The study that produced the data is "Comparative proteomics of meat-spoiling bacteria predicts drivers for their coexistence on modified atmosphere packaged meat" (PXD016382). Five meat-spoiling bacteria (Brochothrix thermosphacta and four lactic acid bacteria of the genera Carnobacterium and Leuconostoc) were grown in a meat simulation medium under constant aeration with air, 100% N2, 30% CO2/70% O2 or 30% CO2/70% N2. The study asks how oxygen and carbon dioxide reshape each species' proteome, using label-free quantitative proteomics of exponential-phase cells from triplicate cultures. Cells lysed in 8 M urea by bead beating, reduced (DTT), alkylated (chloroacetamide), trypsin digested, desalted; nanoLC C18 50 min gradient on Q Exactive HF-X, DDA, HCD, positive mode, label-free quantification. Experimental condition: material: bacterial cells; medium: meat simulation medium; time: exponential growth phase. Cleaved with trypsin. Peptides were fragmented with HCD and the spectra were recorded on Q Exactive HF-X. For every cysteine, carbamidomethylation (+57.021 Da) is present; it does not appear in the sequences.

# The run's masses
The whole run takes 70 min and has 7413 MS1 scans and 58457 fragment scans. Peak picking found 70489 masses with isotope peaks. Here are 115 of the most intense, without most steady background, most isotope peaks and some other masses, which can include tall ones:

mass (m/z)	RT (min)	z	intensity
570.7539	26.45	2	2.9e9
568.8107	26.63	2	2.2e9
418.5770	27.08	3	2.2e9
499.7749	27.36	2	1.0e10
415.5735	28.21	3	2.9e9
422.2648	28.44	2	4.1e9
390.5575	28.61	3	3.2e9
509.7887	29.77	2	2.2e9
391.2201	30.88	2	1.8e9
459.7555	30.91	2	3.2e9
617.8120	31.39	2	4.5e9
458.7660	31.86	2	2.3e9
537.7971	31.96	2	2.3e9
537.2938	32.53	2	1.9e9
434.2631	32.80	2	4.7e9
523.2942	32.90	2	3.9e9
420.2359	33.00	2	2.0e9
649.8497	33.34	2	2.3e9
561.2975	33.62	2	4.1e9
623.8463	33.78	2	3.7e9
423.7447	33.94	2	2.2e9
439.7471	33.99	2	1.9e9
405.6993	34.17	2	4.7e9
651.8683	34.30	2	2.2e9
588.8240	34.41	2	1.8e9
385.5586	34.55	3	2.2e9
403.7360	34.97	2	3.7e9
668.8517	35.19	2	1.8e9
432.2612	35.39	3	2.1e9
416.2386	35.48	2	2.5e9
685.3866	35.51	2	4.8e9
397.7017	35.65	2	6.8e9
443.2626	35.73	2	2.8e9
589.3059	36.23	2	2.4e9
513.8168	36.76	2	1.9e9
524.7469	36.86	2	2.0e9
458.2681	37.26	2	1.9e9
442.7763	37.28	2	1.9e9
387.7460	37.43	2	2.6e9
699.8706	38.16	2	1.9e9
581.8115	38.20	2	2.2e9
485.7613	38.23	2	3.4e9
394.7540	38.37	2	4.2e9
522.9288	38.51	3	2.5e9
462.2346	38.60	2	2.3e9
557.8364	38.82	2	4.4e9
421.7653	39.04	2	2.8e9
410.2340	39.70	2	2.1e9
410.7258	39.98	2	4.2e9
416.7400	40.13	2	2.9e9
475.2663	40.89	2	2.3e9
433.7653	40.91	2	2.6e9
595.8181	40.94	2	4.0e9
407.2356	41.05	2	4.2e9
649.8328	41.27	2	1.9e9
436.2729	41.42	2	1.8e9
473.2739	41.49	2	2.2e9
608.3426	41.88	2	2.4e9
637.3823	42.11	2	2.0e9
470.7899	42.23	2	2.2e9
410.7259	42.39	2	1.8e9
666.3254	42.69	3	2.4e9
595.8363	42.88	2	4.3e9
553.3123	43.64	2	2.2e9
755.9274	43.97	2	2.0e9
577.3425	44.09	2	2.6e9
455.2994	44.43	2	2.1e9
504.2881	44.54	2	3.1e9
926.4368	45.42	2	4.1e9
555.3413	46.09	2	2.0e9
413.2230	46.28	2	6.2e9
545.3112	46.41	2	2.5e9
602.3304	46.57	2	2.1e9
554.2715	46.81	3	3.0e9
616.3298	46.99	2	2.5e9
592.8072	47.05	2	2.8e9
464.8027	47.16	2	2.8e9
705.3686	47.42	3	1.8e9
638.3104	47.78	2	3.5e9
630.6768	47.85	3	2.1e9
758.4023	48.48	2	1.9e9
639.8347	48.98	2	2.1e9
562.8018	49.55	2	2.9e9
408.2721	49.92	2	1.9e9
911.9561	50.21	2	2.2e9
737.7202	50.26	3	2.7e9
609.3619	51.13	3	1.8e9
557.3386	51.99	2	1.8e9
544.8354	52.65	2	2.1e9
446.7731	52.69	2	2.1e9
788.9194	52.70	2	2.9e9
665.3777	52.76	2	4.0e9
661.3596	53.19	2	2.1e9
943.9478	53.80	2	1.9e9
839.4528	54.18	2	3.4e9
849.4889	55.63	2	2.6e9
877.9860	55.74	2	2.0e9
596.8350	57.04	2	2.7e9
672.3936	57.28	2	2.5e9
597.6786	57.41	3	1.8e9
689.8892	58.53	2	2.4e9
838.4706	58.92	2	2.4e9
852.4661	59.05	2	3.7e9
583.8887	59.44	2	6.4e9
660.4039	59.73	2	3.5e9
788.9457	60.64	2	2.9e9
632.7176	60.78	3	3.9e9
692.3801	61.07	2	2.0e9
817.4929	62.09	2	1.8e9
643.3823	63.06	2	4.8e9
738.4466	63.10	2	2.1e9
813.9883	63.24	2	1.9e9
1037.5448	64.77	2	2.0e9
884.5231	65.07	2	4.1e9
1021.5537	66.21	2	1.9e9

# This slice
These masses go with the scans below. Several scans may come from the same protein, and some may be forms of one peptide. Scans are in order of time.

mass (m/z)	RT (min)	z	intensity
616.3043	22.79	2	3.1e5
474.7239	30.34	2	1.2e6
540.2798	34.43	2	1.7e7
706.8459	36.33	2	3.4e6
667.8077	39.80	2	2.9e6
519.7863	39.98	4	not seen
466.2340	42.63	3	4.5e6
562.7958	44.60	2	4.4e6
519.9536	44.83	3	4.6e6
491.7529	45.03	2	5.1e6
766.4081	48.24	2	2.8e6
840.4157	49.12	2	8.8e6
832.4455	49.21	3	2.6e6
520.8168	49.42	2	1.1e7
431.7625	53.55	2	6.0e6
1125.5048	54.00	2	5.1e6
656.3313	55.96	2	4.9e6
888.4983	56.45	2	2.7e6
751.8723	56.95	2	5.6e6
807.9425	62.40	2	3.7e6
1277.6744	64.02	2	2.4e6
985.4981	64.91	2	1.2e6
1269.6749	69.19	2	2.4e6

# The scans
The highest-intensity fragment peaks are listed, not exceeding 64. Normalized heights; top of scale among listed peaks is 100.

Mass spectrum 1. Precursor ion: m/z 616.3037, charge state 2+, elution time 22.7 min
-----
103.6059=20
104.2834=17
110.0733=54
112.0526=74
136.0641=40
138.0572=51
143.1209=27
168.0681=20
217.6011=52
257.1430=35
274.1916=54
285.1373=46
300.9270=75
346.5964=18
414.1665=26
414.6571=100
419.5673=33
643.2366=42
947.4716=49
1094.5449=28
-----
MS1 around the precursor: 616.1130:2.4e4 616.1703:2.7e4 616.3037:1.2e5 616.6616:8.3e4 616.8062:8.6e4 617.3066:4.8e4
Labelled peaks: -
Peptide call: no confident match

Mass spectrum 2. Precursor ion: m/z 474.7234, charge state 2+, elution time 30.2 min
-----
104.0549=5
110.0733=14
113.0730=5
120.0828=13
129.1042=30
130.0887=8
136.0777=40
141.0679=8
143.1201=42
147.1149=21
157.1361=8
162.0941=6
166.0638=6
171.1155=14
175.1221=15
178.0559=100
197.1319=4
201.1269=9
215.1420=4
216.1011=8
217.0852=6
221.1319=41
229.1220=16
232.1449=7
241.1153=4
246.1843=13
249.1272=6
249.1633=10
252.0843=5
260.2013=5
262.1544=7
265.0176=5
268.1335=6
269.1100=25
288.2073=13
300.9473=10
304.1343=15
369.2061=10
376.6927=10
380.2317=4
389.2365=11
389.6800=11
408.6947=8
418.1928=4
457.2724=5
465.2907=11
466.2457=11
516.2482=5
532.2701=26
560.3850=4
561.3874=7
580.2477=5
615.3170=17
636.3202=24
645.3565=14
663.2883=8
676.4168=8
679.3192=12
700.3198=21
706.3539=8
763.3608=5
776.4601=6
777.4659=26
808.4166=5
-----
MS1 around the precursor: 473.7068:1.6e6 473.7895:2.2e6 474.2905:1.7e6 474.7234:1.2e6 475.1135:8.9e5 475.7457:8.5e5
Labelled peaks: {"104.0549": "Imm-M", "120.0828": "Imm-F", "136.0777": "Imm-Y", "175.1221": "y1", "221.1319": "a2", "249.1272": "b2", "466.2457": "y4", "700.3198": "y6"}
Peptide call: TFSM[Oxidation]AGYR, 0.90
Source protein: Aspartate aminotransferase (mtnE, A0A1D2LZ78)

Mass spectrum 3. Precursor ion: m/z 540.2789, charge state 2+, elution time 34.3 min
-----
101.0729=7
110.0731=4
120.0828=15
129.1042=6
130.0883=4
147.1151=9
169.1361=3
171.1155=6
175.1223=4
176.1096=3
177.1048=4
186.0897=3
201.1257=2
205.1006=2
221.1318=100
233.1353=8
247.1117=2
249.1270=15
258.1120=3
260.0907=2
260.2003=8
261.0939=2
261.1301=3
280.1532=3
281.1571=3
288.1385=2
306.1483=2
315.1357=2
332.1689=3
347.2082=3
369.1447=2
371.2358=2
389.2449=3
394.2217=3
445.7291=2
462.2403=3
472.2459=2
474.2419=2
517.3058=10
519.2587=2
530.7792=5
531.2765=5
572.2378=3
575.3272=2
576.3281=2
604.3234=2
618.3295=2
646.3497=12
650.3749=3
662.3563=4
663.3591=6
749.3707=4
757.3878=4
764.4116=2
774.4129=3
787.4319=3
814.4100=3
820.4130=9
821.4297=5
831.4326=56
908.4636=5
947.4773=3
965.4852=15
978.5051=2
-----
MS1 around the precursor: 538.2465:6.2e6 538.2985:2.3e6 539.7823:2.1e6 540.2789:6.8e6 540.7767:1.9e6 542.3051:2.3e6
Labelled peaks: {"101.0729": "Imm-Q", "120.0828": "Imm-F", "129.1042": "y1-18", "130.0883": "y1-17", "147.1151": "y1", "177.1048": "int FG-28", "186.0897": "int GQ", "205.1006": "int FG", "221.1318": "a2", "249.1270": "b2", "258.1120": "int QE", "260.2003": "y2", "288.1385": "b3-18", "306.1483": "b3", "315.1357": "int GQE", "371.2358": "y3-18", "389.2449": "y3", "517.3058": "y5", "531.2765": "p-18^2", "646.3497": "y6", "757.3878": "y7-17", "774.4129": "y7", "814.4100": "y8-17", "831.4326": "y8", "978.5051": "y9"}
Peptide call: TFGQEGAEIK, 0.99
Source protein: Efflux ABC transporter (ATP-binding protein) (bmrC, A0A2X0QUT4)

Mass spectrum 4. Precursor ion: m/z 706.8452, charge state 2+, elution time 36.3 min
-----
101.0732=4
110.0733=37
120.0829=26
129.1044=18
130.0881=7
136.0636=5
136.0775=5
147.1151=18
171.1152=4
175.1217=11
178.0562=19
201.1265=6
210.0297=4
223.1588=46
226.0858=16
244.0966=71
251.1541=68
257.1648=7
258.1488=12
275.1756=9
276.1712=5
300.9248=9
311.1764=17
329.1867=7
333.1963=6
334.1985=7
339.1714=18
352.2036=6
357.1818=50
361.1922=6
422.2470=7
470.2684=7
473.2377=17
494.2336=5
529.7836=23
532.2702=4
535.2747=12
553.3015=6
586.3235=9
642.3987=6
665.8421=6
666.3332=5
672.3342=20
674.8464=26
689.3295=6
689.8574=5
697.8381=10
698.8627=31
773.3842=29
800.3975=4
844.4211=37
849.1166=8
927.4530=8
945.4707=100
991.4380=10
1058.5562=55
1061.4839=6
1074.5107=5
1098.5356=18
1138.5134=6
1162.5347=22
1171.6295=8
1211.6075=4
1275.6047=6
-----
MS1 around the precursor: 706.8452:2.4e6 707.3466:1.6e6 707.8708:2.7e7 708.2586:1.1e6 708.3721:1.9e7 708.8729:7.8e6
Labelled peaks: {"101.0732": "Imm-Q", "110.0733": "Imm-H", "120.0829": "Imm-F", "129.1044": "y1-18", "130.0881": "y1-17", "147.1151": "y1", "223.1588": "a2", "251.1541": "b2", "257.1648": "y2-18", "258.1488": "y2-17", "275.1756": "y2", "311.1764": "int LTN-18", "329.1867": "int LTN", "352.2036": "b3", "357.1818": "y6^2", "422.2470": "y3", "674.8464": "p-64^2", "697.8381": "p-18^2", "800.3975": "y7", "991.4380": "b9", "1061.4839": "y9", "1074.5107": "b10-64", "1098.5356": "y10-64", "1138.5134": "b10", "1162.5347": "y10", "1275.6047": "y11"}
Peptide call: HLTNM[Oxidation]SGSFFQK, 0.99
Source protein: Efflux ABC transporter (ATP-binding protein) (bmrC, A0A2X0QUT4)

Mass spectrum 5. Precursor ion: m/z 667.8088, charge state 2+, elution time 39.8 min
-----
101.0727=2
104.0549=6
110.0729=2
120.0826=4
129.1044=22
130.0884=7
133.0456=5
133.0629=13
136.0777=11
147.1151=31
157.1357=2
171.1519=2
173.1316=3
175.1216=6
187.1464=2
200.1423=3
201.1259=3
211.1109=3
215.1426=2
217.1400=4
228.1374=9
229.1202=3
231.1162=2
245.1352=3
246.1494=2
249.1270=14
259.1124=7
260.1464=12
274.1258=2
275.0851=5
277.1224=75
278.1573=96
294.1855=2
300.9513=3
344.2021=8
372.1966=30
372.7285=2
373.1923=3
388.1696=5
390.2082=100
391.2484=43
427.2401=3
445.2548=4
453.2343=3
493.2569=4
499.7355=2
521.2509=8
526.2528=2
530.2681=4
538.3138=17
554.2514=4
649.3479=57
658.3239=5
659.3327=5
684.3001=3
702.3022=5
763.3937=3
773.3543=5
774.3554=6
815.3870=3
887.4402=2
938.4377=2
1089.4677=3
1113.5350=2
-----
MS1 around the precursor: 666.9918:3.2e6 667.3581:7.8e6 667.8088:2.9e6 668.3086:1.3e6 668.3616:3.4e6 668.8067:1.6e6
Labelled peaks: {"101.0727": "Imm-Q", "133.0456": "Imm-C(cam)", "133.0629": "y1", "200.1423": "a2", "211.1109": "b2-17", "228.1374": "b2", "229.1202": "y2-17", "246.1494": "y2", "388.1696": "y3-18", "684.3001": "b6-18", "702.3022": "b6", "815.3870": "b7", "1089.4677": "b9"}
Peptide call: VQTEEDINCLN, 0.90
Source protein: Linear amide C-N hydrolase (CNY62_12745, A0A1D2LKP9)

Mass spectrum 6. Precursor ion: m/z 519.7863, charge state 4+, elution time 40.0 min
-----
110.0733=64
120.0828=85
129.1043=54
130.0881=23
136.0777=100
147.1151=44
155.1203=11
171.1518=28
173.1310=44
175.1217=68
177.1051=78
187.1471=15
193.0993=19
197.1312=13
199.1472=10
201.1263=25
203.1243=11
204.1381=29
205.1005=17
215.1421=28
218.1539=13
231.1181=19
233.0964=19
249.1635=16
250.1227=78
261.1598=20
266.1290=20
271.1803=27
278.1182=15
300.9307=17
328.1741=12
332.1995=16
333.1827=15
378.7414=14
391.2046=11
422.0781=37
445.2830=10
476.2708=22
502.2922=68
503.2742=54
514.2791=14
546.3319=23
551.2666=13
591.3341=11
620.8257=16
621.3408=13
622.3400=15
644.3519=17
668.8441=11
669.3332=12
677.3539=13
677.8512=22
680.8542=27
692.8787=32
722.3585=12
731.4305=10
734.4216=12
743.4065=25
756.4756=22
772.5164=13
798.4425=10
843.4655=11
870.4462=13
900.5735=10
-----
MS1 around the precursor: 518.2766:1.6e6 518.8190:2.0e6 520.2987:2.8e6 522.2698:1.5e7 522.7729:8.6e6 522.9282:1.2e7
Labelled peaks: {"110.0733": "Imm-H", "129.1043": "y1-18", "130.0881": "y1-17", "136.0777": "Imm-Y", "147.1151": "y1", "250.1227": "a2", "261.1598": "y2", "278.1182": "b2", "332.1995": "y3", "378.7414": "y7^2", "391.2046": "b3", "445.2830": "y4", "503.2742": "y9-17^2", "546.3319": "y5", "644.3519": "y11^2", "692.8787": "y12^2", "743.4065": "y13^2", "756.4756": "y7", "843.4655": "y15^2"}
Peptide call: NYITVTPHQHEPITLANK, 0.99
Source protein: Linear amide C-N hydrolase (CNY62_12745, A0A1D2LKP9)

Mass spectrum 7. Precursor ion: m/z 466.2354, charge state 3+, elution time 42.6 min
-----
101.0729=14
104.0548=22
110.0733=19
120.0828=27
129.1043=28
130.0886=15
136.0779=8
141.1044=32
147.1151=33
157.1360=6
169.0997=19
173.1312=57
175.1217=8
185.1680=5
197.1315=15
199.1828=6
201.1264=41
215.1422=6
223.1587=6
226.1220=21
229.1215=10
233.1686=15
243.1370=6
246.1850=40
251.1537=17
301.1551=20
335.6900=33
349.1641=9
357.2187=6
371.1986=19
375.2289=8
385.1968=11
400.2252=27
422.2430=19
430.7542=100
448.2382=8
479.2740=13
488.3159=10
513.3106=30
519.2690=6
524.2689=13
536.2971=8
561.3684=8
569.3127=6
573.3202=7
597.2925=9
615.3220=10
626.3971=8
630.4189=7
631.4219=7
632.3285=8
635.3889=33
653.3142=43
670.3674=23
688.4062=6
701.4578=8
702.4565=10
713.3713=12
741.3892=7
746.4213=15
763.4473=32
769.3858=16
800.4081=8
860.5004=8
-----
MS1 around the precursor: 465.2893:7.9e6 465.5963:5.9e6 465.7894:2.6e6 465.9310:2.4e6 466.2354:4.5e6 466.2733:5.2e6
Against scan 4, the neutral mass is about 15.99 Da lighter. Shared peaks include that scan's b2, y1, y3 and y7.
Labelled peaks: {"101.0729": "Imm-Q", "104.0548": "Imm-M", "110.0733": "Imm-H", "120.0828": "Imm-F", "129.1043": "y1-18", "130.0886": "y1-17", "147.1151": "y1", "223.1587": "a2", "251.1537": "b2", "422.2430": "y3", "448.2382": "b4-18", "569.3127": "y4", "597.2925": "b5", "713.3713": "y6", "800.4081": "y7"}
Peptide call: HLTNMSGSFFQK, 0.99
Source protein: Efflux ABC transporter (ATP-binding protein) (bmrC, A0A2X0QUT4)

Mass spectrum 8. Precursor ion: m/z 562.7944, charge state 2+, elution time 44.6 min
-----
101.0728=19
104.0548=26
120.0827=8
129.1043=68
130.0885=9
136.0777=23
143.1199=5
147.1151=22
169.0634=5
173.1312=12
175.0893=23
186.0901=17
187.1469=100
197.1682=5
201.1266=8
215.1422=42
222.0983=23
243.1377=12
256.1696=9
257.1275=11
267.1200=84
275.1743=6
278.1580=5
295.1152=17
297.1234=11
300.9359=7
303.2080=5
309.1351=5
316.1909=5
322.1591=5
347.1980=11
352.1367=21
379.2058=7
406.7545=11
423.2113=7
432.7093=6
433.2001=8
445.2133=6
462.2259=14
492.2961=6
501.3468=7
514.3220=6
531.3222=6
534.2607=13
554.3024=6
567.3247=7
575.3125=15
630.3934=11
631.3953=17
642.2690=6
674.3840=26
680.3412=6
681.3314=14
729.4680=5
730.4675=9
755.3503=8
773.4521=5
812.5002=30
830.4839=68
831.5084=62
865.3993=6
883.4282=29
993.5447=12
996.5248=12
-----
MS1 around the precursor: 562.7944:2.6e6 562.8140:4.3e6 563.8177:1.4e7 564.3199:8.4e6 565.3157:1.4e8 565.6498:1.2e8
Labelled peaks: {"104.0548": "Imm-M", "129.1043": "y1-18", "130.0885": "y1-17", "136.0777": "Imm-Y", "147.1151": "y1", "256.1696": "int GVV", "267.1200": "a2", "295.1152": "b2", "347.1980": "y3", "352.1367": "b3", "433.2001": "b4-18", "462.2259": "y4", "575.3125": "y5", "674.3840": "y6", "773.4521": "y7", "993.5447": "y9"}
Peptide call: MYGVVIDAEK, 0.99
Source protein: Aspartate aminotransferase (mtnE, A0A1D2LZ78)

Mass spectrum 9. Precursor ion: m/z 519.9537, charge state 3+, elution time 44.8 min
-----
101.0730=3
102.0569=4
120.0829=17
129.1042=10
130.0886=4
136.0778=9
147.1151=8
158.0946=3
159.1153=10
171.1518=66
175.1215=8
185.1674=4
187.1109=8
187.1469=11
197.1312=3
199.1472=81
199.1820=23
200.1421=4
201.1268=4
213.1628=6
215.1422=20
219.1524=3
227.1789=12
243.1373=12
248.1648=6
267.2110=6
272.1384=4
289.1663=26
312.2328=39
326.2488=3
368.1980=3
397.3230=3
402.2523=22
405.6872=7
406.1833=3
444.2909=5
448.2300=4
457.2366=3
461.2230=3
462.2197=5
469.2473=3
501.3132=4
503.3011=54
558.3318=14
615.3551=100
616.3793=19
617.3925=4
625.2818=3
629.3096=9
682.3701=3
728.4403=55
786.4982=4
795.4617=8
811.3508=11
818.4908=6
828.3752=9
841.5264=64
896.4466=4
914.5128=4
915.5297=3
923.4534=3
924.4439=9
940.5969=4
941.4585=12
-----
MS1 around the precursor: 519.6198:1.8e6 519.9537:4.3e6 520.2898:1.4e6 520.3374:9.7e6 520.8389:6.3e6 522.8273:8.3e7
Labelled peaks: {"101.0730": "a1", "102.0569": "Imm-E", "136.0778": "Imm-Y", "158.0946": "y1-17", "175.1215": "y1", "200.1421": "a2", "272.1384": "y3-17", "289.1663": "y3", "402.2523": "y4", "405.6872": "b7-18^2", "462.2197": "b4-17", "503.3011": "y5", "625.2818": "b5-17", "786.4982": "y8", "811.3508": "b7-17", "828.3752": "b7", "923.4534": "b8-18", "941.4585": "b8"}
Peptide call: QVNHYEGLITIGGR with an M+1 precursor, 0.99
Source protein: Efflux ABC transporter (ATP-binding protein) (bmrC, A0A2X0QUT4)

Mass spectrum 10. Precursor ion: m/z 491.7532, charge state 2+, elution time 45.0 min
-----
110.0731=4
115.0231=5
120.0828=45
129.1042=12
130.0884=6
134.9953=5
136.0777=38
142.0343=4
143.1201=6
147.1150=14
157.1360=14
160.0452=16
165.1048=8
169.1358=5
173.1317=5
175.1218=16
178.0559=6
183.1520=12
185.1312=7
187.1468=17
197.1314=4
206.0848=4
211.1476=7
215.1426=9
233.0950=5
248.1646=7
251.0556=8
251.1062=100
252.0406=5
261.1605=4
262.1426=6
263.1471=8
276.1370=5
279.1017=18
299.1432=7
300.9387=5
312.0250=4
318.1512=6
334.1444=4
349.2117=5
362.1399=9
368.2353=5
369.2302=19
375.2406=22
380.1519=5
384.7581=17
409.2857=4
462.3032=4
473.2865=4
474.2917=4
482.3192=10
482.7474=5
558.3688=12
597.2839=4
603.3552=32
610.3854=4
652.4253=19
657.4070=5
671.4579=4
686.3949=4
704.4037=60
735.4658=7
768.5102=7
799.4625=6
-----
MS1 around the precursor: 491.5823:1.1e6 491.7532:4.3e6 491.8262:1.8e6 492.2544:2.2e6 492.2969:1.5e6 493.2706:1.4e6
Labelled peaks: {"136.0777": "Imm-Y", "175.1218": "y1", "187.1468": "int TL-28", "197.1314": "int TL-18", "215.1426": "int TL", "251.1062": "a2", "279.1017": "b2", "362.1399": "b3-18", "375.2406": "y3", "380.1519": "b3", "482.7474": "p-18^2", "603.3552": "y5", "686.3949": "y6-18", "704.4037": "y6"}
Peptide call: DYTLDSLR, 0.90
Source protein: Efflux ABC transporter (ATP-binding protein) (bmrC, A0A2X0QUT4)
Apparently also in the isolation window: AIM[Oxidation]GLLPPR, charge 2, m/z 492.30; its peaks: b2 185.1312, y3 369.2302, y4 482.3192, y6 652.4253, y7 799.4625

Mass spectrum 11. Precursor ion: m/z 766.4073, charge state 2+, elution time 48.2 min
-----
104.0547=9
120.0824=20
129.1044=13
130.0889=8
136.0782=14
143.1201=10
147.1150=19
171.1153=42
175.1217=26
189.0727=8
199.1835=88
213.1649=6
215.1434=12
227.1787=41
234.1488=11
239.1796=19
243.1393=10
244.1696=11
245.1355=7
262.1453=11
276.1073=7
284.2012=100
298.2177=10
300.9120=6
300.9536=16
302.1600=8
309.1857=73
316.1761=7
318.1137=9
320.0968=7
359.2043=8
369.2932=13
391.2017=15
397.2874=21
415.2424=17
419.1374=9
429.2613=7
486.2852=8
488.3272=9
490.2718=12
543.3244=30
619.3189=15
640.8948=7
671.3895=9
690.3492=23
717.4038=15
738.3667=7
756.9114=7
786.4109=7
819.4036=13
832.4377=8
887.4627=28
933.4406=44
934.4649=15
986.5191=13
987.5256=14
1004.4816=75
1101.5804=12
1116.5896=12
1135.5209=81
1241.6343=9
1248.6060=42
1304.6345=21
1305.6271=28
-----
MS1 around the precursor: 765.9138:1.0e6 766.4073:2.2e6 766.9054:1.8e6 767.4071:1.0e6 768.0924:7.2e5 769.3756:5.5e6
Labelled peaks: {"104.0547": "Imm-M", "143.1201": "a2", "171.1153": "b2", "175.1217": "y1", "284.2012": "b3", "298.2177": "int AIL", "316.1761": "int LMA", "369.2932": "a4", "391.2017": "y3", "397.2874": "b4", "429.2613": "int AILM", "490.2718": "y4", "619.3189": "y5", "690.3492": "y6", "819.4036": "y7", "933.4406": "y8", "1004.4816": "y9", "1135.5209": "y10", "1248.6060": "y11"}
Peptide call: VAILMANEAEVTDR, 0.98
Source protein: Efflux ABC transporter (ATP-binding protein) (bmrC, A0A2X0QUT4)

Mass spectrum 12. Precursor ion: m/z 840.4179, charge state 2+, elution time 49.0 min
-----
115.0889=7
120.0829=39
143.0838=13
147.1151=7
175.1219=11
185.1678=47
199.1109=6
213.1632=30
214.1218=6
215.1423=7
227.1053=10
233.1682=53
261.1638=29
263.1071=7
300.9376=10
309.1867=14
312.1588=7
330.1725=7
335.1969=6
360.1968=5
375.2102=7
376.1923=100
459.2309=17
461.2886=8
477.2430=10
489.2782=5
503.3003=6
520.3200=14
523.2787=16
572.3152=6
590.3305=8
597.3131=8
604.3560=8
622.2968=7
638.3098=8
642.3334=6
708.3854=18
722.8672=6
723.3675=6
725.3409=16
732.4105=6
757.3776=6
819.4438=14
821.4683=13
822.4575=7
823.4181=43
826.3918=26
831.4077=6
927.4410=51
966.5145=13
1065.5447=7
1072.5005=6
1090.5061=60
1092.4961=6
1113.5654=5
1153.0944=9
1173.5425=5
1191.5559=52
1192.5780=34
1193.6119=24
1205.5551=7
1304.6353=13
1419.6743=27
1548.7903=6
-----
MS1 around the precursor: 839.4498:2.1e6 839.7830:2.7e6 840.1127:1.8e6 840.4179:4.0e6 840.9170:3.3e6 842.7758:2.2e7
Labelled peaks: {"120.0829": "Imm-F", "147.1151": "y1", "215.1423": "int LT", "233.1682": "a2", "261.1638": "b2", "263.1071": "int FD", "312.1588": "int DLT-18", "330.1725": "int DLT", "335.1969": "y3", "376.1923": "b3", "477.2430": "int FDLT", "489.2782": "b4", "523.2787": "y5", "572.3152": "b5-18", "590.3305": "b5", "638.3098": "y6", "725.3409": "y7", "826.3918": "y8", "831.4077": "p-18^2", "927.4410": "y9", "1072.5005": "y10-18", "1090.5061": "y10", "1173.5425": "y11-18", "1191.5559": "y11", "1304.6353": "y12", "1419.6743": "y13"}
Peptide call: IFDLTYTTSDSTTSK, 0.99
Source protein: Linear amide C-N hydrolase (CNY62_12745, A0A1D2LKP9)

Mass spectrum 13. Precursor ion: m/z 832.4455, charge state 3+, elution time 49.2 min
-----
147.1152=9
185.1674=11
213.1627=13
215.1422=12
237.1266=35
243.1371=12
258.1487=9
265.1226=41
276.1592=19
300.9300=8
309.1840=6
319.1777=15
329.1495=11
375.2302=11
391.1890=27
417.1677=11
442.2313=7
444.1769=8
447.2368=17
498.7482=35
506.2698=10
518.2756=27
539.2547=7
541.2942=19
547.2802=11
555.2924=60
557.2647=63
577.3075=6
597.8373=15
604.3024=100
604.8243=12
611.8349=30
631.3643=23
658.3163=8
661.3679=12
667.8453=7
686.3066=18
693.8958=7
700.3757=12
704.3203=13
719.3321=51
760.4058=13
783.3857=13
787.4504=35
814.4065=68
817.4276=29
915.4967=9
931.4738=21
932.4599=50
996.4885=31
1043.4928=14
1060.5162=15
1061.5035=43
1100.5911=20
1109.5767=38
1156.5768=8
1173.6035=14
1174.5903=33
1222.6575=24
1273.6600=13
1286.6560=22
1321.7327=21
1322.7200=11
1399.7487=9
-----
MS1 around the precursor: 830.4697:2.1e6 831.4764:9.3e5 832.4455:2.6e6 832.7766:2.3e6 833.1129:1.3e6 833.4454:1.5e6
Labelled peaks: {"319.1777": "y3", "447.2368": "y4", "498.7482": "b9^2", "518.2756": "y5", "555.2924": "b10^2", "611.8349": "b11^2", "631.3643": "y6", "661.3679": "b12^2", "760.4058": "y7", "817.4276": "y8", "932.4599": "y9", "996.4885": "b9", "1043.4928": "y10-18", "1061.5035": "y10", "1109.5767": "b10", "1156.5768": "y11-18", "1174.5903": "y11", "1222.6575": "b11", "1273.6600": "y12", "1321.7327": "b12"}
Peptide call: LSSVQHSEQILVLEN[Deamidated]GELAQSGR, 0.98
Source protein: Efflux ABC transporter (ATP-binding protein) (bmrC, A0A2X0QUT4)

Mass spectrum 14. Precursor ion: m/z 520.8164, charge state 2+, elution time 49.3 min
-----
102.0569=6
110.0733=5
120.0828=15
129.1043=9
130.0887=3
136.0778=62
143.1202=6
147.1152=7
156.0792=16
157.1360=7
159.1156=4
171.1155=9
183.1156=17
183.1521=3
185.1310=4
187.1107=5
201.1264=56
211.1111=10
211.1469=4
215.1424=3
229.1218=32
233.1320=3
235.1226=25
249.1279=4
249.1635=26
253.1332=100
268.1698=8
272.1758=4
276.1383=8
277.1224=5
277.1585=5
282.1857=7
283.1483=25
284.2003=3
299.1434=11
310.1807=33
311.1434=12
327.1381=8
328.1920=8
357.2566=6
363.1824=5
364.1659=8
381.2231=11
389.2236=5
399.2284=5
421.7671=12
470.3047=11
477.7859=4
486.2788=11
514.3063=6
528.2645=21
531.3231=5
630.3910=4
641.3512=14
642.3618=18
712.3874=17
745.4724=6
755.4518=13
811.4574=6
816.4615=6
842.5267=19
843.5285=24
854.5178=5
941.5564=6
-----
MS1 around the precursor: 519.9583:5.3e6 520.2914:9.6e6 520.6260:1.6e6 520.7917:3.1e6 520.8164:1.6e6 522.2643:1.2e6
Labelled peaks: {"102.0569": "Imm-E", "159.1156": "a2", "187.1107": "b2", "268.1698": "b3-18", "272.1758": "y2", "514.3063": "y4", "642.3618": "y5", "755.4518": "y6", "854.5178": "y7", "941.5564": "y8"}
Peptide call: VSVLQELPR, 0.90
Source protein: Aspartate aminotransferase (mtnE, A0A1D2LZ78)

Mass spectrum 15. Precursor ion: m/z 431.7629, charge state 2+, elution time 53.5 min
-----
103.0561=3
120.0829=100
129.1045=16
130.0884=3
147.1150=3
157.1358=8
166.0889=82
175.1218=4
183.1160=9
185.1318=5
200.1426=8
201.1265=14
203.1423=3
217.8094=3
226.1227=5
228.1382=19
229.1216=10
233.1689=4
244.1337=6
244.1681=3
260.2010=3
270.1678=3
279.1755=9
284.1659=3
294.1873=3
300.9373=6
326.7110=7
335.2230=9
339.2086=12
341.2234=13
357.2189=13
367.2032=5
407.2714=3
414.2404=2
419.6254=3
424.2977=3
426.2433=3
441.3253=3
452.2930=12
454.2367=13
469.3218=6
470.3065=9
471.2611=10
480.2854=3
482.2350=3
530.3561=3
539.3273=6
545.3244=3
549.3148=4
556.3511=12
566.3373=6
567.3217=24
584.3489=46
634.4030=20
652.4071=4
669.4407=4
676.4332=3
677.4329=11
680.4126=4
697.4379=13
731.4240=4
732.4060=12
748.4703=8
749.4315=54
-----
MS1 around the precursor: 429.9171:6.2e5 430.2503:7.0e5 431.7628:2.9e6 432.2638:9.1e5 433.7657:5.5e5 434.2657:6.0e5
Labelled peaks: {"120.0829": "Imm-F", "166.0889": "y1", "200.1426": "int LN-28", "201.1265": "a2", "228.1382": "int LN", "229.1216": "b2", "244.1337": "int DK", "279.1755": "y2", "284.1659": "b5-17^2", "339.2086": "b3-18", "341.2234": "int LNL", "357.2189": "b3", "452.2930": "b4-18", "469.3218": "int KLNL", "470.3065": "b4", "471.2611": "int DKLN", "556.3511": "a5", "566.3373": "b5-18", "567.3217": "b5-17", "584.3489": "b5", "634.4030": "y5", "669.4407": "a6", "680.4126": "b6-17", "697.4379": "b6", "731.4240": "y6-18", "732.4060": "y6-17", "749.4315": "y6"}
Peptide call: IDKLNLF, 0.99
Source protein: Aspartate aminotransferase (mtnE, A0A1D2LZ78)

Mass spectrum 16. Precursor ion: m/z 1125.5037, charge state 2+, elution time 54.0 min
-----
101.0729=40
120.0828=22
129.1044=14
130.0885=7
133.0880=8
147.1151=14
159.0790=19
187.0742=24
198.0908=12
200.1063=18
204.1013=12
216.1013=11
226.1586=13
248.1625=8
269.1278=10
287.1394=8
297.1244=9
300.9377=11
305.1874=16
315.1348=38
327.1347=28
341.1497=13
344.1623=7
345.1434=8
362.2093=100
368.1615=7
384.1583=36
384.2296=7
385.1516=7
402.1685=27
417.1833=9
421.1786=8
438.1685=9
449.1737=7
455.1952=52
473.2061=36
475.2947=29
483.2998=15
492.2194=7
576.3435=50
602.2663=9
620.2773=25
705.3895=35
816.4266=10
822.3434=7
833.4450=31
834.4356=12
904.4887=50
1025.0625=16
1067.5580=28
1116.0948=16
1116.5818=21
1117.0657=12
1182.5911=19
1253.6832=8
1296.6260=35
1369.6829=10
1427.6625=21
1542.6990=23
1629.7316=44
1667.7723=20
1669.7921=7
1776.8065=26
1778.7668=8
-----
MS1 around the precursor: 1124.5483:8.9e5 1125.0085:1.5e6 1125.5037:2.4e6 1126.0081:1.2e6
Labelled peaks: {"101.0729": "Imm-Q", "120.0828": "Imm-F", "129.1044": "y1-18", "130.0885": "y1-17", "147.1151": "y1", "159.0790": "a2", "187.0742": "b2", "198.0908": "int QS-18", "200.1063": "int AQ", "216.1013": "int QS", "248.1625": "y2", "287.1394": "a3", "297.1244": "b3-18", "305.1874": "y3", "315.1348": "b3", "362.2093": "y4", "384.1583": "b4-18", "402.1685": "b4", "421.1786": "int AFSD", "455.1952": "b5-18", "473.2061": "b5", "475.2947": "y5", "492.2194": "int YAQE", "576.3435": "y6", "602.2663": "b6-18", "620.2773": "b6", "705.3895": "y7", "816.4266": "y8-17", "822.3434": "b8", "833.4450": "y8", "904.4887": "y9", "1067.5580": "y10", "1182.5911": "y11", "1296.6260": "y12", "1427.6625": "y13", "1542.6990": "y14", "1629.7316": "y15", "1776.8065": "y16"}
Peptide call: DAQSAFSDMNDYAQETIGGTK with an M+1 precursor, 0.99
Source protein: Efflux ABC transporter (ATP-binding protein) (bmrC, A0A2X0QUT4)

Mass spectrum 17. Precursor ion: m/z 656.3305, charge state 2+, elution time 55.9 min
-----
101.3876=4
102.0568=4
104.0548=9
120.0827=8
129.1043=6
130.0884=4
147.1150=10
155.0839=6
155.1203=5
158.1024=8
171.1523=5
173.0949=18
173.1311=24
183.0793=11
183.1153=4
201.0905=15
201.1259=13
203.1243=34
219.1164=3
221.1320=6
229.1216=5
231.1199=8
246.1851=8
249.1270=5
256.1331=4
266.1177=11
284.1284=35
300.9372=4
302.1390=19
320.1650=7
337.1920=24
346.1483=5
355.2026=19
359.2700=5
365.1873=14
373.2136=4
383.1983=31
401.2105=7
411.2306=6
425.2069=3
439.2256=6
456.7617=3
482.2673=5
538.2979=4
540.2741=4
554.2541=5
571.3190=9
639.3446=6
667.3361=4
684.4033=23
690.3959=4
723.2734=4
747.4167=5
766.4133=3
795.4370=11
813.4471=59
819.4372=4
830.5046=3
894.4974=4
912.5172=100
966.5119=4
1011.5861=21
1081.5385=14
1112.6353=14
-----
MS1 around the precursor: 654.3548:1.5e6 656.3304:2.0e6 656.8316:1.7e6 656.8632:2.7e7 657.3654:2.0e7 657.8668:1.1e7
Labelled peaks: {"102.0568": "Imm-E", "104.0548": "Imm-M", "120.0827": "Imm-F", "129.1043": "y1-18", "130.0884": "y1-17", "147.1150": "y1", "203.1243": "a2", "231.1199": "b2", "246.1851": "y2", "337.1920": "y6-17^2", "346.1483": "b3", "359.2700": "y3", "690.3959": "y6", "819.4372": "y7", "966.5119": "y8", "1081.5385": "y9"}
Peptide call: MVDFEMAEIVK, 0.99
Source protein: Aspartate aminotransferase (mtnE, A0A1D2LZ78)

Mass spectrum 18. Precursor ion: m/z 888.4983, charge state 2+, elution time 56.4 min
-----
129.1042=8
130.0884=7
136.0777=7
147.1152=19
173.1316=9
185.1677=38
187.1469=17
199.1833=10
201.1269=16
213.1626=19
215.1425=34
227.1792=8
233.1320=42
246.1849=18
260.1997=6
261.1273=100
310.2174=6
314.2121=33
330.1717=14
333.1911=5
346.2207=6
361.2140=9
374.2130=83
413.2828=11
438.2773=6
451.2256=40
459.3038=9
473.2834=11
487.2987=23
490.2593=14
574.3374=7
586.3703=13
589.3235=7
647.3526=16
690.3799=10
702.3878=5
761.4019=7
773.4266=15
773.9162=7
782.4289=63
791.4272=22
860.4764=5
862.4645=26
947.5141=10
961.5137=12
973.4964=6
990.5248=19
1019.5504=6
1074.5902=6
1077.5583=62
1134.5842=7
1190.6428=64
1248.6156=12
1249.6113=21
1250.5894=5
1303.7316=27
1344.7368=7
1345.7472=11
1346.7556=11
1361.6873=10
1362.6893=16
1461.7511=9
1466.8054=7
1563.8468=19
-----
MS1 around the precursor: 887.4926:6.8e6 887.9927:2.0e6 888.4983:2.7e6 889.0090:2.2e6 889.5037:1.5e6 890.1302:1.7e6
Labelled peaks: {"129.1042": "y1-18", "130.0884": "y1-17", "136.0777": "Imm-Y", "147.1152": "y1", "173.1316": "int LS-28", "185.1677": "a2", "199.1833": "int IL-28", "201.1269": "int LS", "213.1626": "b2", "227.1792": "int IL", "233.1320": "int PY-28", "246.1849": "y2", "261.1273": "int PY", "310.2174": "b3", "314.2121": "int ILS", "330.1717": "int TVE", "361.2140": "y3", "374.2130": "int IPY", "473.2834": "b4", "487.2987": "int IPYI", "490.2593": "y4", "586.3703": "b5", "589.3235": "y5", "690.3799": "y6", "773.4266": "y14-18^2", "773.9162": "y14-17^2", "782.4289": "y14^2", "791.4272": "y7", "862.4645": "y8", "973.4964": "y9-17", "990.5248": "y9", "1077.5583": "y10", "1190.6428": "y11", "1303.7316": "y12", "1466.8054": "y13", "1563.8468": "y14"}
Peptide call: VIPYILSQATTVEDVK, 0.90
Source protein: Linear amide C-N hydrolase (CNY62_12745, A0A1D2LKP9)

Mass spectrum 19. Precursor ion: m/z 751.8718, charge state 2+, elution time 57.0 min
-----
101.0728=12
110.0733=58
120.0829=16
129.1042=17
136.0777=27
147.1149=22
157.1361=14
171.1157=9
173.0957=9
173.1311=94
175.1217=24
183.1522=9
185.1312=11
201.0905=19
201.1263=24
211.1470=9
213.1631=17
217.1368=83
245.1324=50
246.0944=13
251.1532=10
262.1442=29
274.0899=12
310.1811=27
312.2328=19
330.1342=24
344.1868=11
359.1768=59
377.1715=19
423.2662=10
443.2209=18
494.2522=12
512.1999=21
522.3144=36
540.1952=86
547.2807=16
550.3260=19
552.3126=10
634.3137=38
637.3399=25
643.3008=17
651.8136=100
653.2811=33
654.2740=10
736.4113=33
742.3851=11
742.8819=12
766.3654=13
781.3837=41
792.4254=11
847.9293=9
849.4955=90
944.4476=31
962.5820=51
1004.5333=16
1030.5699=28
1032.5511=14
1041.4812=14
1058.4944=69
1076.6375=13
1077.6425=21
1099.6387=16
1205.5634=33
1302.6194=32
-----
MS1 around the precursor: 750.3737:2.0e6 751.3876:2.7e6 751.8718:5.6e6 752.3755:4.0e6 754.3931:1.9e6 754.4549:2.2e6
Labelled peaks: {"120.0829": "Imm-F", "129.1042": "y1-18", "136.0777": "Imm-Y", "147.1149": "y1", "173.1311": "a2", "201.1263": "b2", "262.1442": "y2", "359.1768": "int PFN", "377.1715": "y3", "547.2807": "y5", "634.3137": "y6", "643.3008": "y11-17^2", "651.8136": "y11^2", "781.3837": "y7", "944.4476": "y8", "1058.4944": "y9", "1205.5634": "y10", "1302.6194": "y11"}
Peptide call: SLPFNYFSGIDDK, 0.99
Source protein: Aspartate aminotransferase (mtnE, A0A1D2LZ78)

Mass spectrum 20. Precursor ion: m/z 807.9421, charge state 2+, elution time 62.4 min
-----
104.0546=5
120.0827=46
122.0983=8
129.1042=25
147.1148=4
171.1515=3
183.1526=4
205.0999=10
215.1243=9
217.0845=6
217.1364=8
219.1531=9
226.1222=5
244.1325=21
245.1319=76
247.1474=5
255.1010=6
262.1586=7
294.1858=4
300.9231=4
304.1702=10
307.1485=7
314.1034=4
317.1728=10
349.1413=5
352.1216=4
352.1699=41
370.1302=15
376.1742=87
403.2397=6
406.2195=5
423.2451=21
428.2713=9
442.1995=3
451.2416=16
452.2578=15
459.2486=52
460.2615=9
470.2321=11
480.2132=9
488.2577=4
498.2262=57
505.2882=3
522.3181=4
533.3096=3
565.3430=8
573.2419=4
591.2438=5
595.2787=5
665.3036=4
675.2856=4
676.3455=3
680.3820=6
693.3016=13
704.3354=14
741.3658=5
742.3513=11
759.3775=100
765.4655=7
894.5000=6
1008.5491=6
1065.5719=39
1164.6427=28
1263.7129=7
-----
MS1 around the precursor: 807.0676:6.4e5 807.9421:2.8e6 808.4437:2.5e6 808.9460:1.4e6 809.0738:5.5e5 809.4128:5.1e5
Labelled peaks: {"120.0827": "Imm-F", "129.1042": "y1-18", "147.1148": "y1", "205.0999": "b2", "294.1858": "y2", "304.1702": "int GFV", "352.1699": "b3", "403.2397": "int GFVV", "423.2451": "a4", "451.2416": "b4", "452.2578": "y4", "565.3430": "y5", "765.4655": "y7", "894.5000": "y8", "1008.5491": "y9", "1065.5719": "y10", "1164.6427": "y11", "1263.7129": "y12"}
Peptide call: FGFVVGNESIISAFK, 0.99
Source protein: Aspartate aminotransferase (mtnE, A0A1D2LZ78)

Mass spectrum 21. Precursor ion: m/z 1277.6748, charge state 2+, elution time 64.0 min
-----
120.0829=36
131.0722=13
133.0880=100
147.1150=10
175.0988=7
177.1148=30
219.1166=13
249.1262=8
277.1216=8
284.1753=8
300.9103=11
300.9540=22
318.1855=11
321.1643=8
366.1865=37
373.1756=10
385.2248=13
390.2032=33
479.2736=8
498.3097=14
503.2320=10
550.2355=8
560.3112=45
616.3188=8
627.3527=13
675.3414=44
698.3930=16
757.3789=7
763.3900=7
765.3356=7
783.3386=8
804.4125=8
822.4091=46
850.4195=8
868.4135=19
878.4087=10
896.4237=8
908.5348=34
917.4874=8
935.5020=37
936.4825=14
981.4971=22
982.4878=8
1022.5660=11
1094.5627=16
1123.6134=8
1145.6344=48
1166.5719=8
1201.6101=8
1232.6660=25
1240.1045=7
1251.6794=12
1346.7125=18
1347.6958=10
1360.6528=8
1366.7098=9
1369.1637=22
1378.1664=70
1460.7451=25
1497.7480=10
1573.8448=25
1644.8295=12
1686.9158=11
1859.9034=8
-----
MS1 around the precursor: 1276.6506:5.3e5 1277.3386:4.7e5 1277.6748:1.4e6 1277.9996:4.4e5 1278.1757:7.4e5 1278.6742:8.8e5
Labelled peaks: {"120.0829": "Imm-F", "147.1150": "y1", "219.1166": "b2", "318.1855": "int FIG", "366.1865": "b3", "373.1756": "y3-17", "390.2032": "y3", "479.2736": "b4", "560.3112": "y5", "675.3414": "y6", "804.4125": "b8-64", "822.4091": "y7", "868.4135": "b8", "917.4874": "y8-18", "935.5020": "y8", "981.4971": "b9", "1145.6344": "y10", "1232.6660": "y11", "1346.7125": "y12", "1460.7451": "y13", "1573.8448": "y14", "1686.9158": "y15"}
Peptide call: FAFIGM[Oxidation]GQILNNSPILFDGINEK, 0.99
Source protein: Linear amide C-N hydrolase (CNY62_12745, A0A1D2LKP9)

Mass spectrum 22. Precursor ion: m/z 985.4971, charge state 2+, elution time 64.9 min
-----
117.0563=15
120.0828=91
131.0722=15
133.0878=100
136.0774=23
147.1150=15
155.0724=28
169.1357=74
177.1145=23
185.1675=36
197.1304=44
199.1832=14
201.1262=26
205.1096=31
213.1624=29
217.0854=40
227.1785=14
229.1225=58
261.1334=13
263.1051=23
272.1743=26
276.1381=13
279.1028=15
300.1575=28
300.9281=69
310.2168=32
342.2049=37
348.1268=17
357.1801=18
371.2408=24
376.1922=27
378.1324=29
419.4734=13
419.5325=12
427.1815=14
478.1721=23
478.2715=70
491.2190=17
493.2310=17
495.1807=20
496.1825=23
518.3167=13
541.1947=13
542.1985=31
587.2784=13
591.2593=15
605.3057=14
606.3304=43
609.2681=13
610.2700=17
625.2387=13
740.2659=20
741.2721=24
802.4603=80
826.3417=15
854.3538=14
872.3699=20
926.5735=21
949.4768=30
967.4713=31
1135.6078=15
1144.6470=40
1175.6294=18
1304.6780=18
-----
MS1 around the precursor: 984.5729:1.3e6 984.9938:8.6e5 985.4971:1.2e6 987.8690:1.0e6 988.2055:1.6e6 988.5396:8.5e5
Labelled peaks: {"120.0828": "Imm-F", "272.1743": "y2", "348.1268": "b3", "371.2408": "y3", "478.2715": "y8-18^2", "518.3167": "y4", "1175.6294": "y10", "1304.6780": "y11"}
Peptide call: TMDFGIEMAEQVVFVPR with an M+1 precursor, 0.60
Source protein: Linear amide C-N hydrolase (CNY62_12745, A0A1D2LKP9), if the peptide is right

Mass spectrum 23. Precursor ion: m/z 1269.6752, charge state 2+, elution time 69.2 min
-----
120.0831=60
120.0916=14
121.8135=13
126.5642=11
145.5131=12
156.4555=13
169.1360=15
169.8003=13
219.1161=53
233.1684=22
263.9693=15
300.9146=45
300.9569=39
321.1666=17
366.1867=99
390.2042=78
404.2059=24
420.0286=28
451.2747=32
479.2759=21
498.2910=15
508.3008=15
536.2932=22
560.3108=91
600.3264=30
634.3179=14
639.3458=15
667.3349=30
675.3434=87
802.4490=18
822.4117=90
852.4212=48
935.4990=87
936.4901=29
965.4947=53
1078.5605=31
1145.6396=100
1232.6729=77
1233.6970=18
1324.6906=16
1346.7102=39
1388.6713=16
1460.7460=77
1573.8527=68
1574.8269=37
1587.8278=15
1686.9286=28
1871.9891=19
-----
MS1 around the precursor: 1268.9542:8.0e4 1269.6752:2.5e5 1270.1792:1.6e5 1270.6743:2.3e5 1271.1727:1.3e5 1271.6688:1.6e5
Against scan 21, this peptide measures about 16.00 Da lighter. Shared peaks include scan 21's y7, y8, y10, y11, y12, y13, y14 and y15. Moved by the same mass: that scan's b8 to 852.4212, b9 to 965.4947.
Labelled peaks: {"120.0831": "Imm-F", "219.1161": "b2", "366.1867": "b3", "390.2042": "y3", "451.2747": "a4", "479.2759": "b4", "508.3008": "a5", "536.2932": "b5", "560.3108": "y5", "639.3458": "a6", "667.3349": "b6", "675.3434": "y6", "822.4117": "y7", "852.4212": "b8", "935.4990": "y8", "965.4947": "b9", "1078.5605": "y20-17^2", "1145.6396": "y10", "1232.6729": "y11", "1346.7102": "y12", "1460.7460": "y13", "1573.8527": "y14", "1686.9286": "y15", "1871.9891": "y17"}
Peptide call: FAFIGMGQILNNSPILFDGINEK, 0.99
Source protein: Linear amide C-N hydrolase (CNY62_12745, A0A1D2LKP9)

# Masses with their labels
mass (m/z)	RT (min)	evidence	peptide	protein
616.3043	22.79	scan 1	not assigned	-
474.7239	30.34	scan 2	TFSM[Oxidation]AGYR	mtnE
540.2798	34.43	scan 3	TFGQEGAEIK	bmrC
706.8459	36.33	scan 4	HLTNM[Oxidation]SGSFFQK	bmrC
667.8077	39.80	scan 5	VQTEEDINCLN	Linear amide C-N hydrolase (A0A1D2LKP9)
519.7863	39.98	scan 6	NYITVTPHQHEPITLANK	Linear amide C-N hydrolase (A0A1D2LKP9)
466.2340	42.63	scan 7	HLTNMSGSFFQK	bmrC
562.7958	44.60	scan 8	MYGVVIDAEK	mtnE
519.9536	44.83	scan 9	QVNHYEGLITIGGR with an M+1 precursor	bmrC
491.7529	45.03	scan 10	DYTLDSLR	bmrC
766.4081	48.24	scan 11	VAILMANEAEVTDR	bmrC
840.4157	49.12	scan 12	IFDLTYTTSDSTTSK	Linear amide C-N hydrolase (A0A1D2LKP9)
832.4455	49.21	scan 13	LSSVQHSEQILVLEN[Deamidated]GELAQSGR	bmrC
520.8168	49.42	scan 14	VSVLQELPR	mtnE
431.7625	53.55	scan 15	IDKLNLF	mtnE
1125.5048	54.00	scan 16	DAQSAFSDMNDYAQETIGGTK with an M+1 precursor	bmrC
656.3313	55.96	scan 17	MVDFEMAEIVK	mtnE
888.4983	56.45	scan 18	VIPYILSQATTVEDVK	Linear amide C-N hydrolase (A0A1D2LKP9)
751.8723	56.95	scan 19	SLPFNYFSGIDDK	mtnE
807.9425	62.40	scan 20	FGFVVGNESIISAFK	mtnE
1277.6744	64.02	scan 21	FAFIGM[Oxidation]GQILNNSPILFDGINEK	Linear amide C-N hydrolase (A0A1D2LKP9)
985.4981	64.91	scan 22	TMDFGIEMAEQVVFVPR with an M+1 precursor (uncertain)	Linear amide C-N hydrolase (A0A1D2LKP9), if the peptide is right
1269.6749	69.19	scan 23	FAFIGMGQILNNSPILFDGINEK	Linear amide C-N hydrolase (A0A1D2LKP9)

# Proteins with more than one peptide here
- Scans 2, 8, 14, 15, 17, 19 and 20: 7 peptides of Aspartate aminotransferase (mtnE, A0A1D2LZ78). These scans cover residues 1-24, 87-96, 242-264, 368-376 and 384-390 of its 390 residues.
- Scans 3, 4, 7, 9, 10, 11, 13 and 16: 7 peptides of Efflux ABC transporter (ATP-binding protein) (bmrC, A0A2X0QUT4). These scans cover residues 99-110, 188-208, 212-221, 311-324, 385-398, 402-409 and 531-553 of its 582 residues.
- Scans 5, 6, 12, 18, 21 and 23: 5 peptides of Linear amide C-N hydrolase (CNY62_12745, A0A1D2LKP9). These scans cover residues 40-77, 108-123, 192-209 and 323-333 of its 333 residues. Scan 22 may belong here too.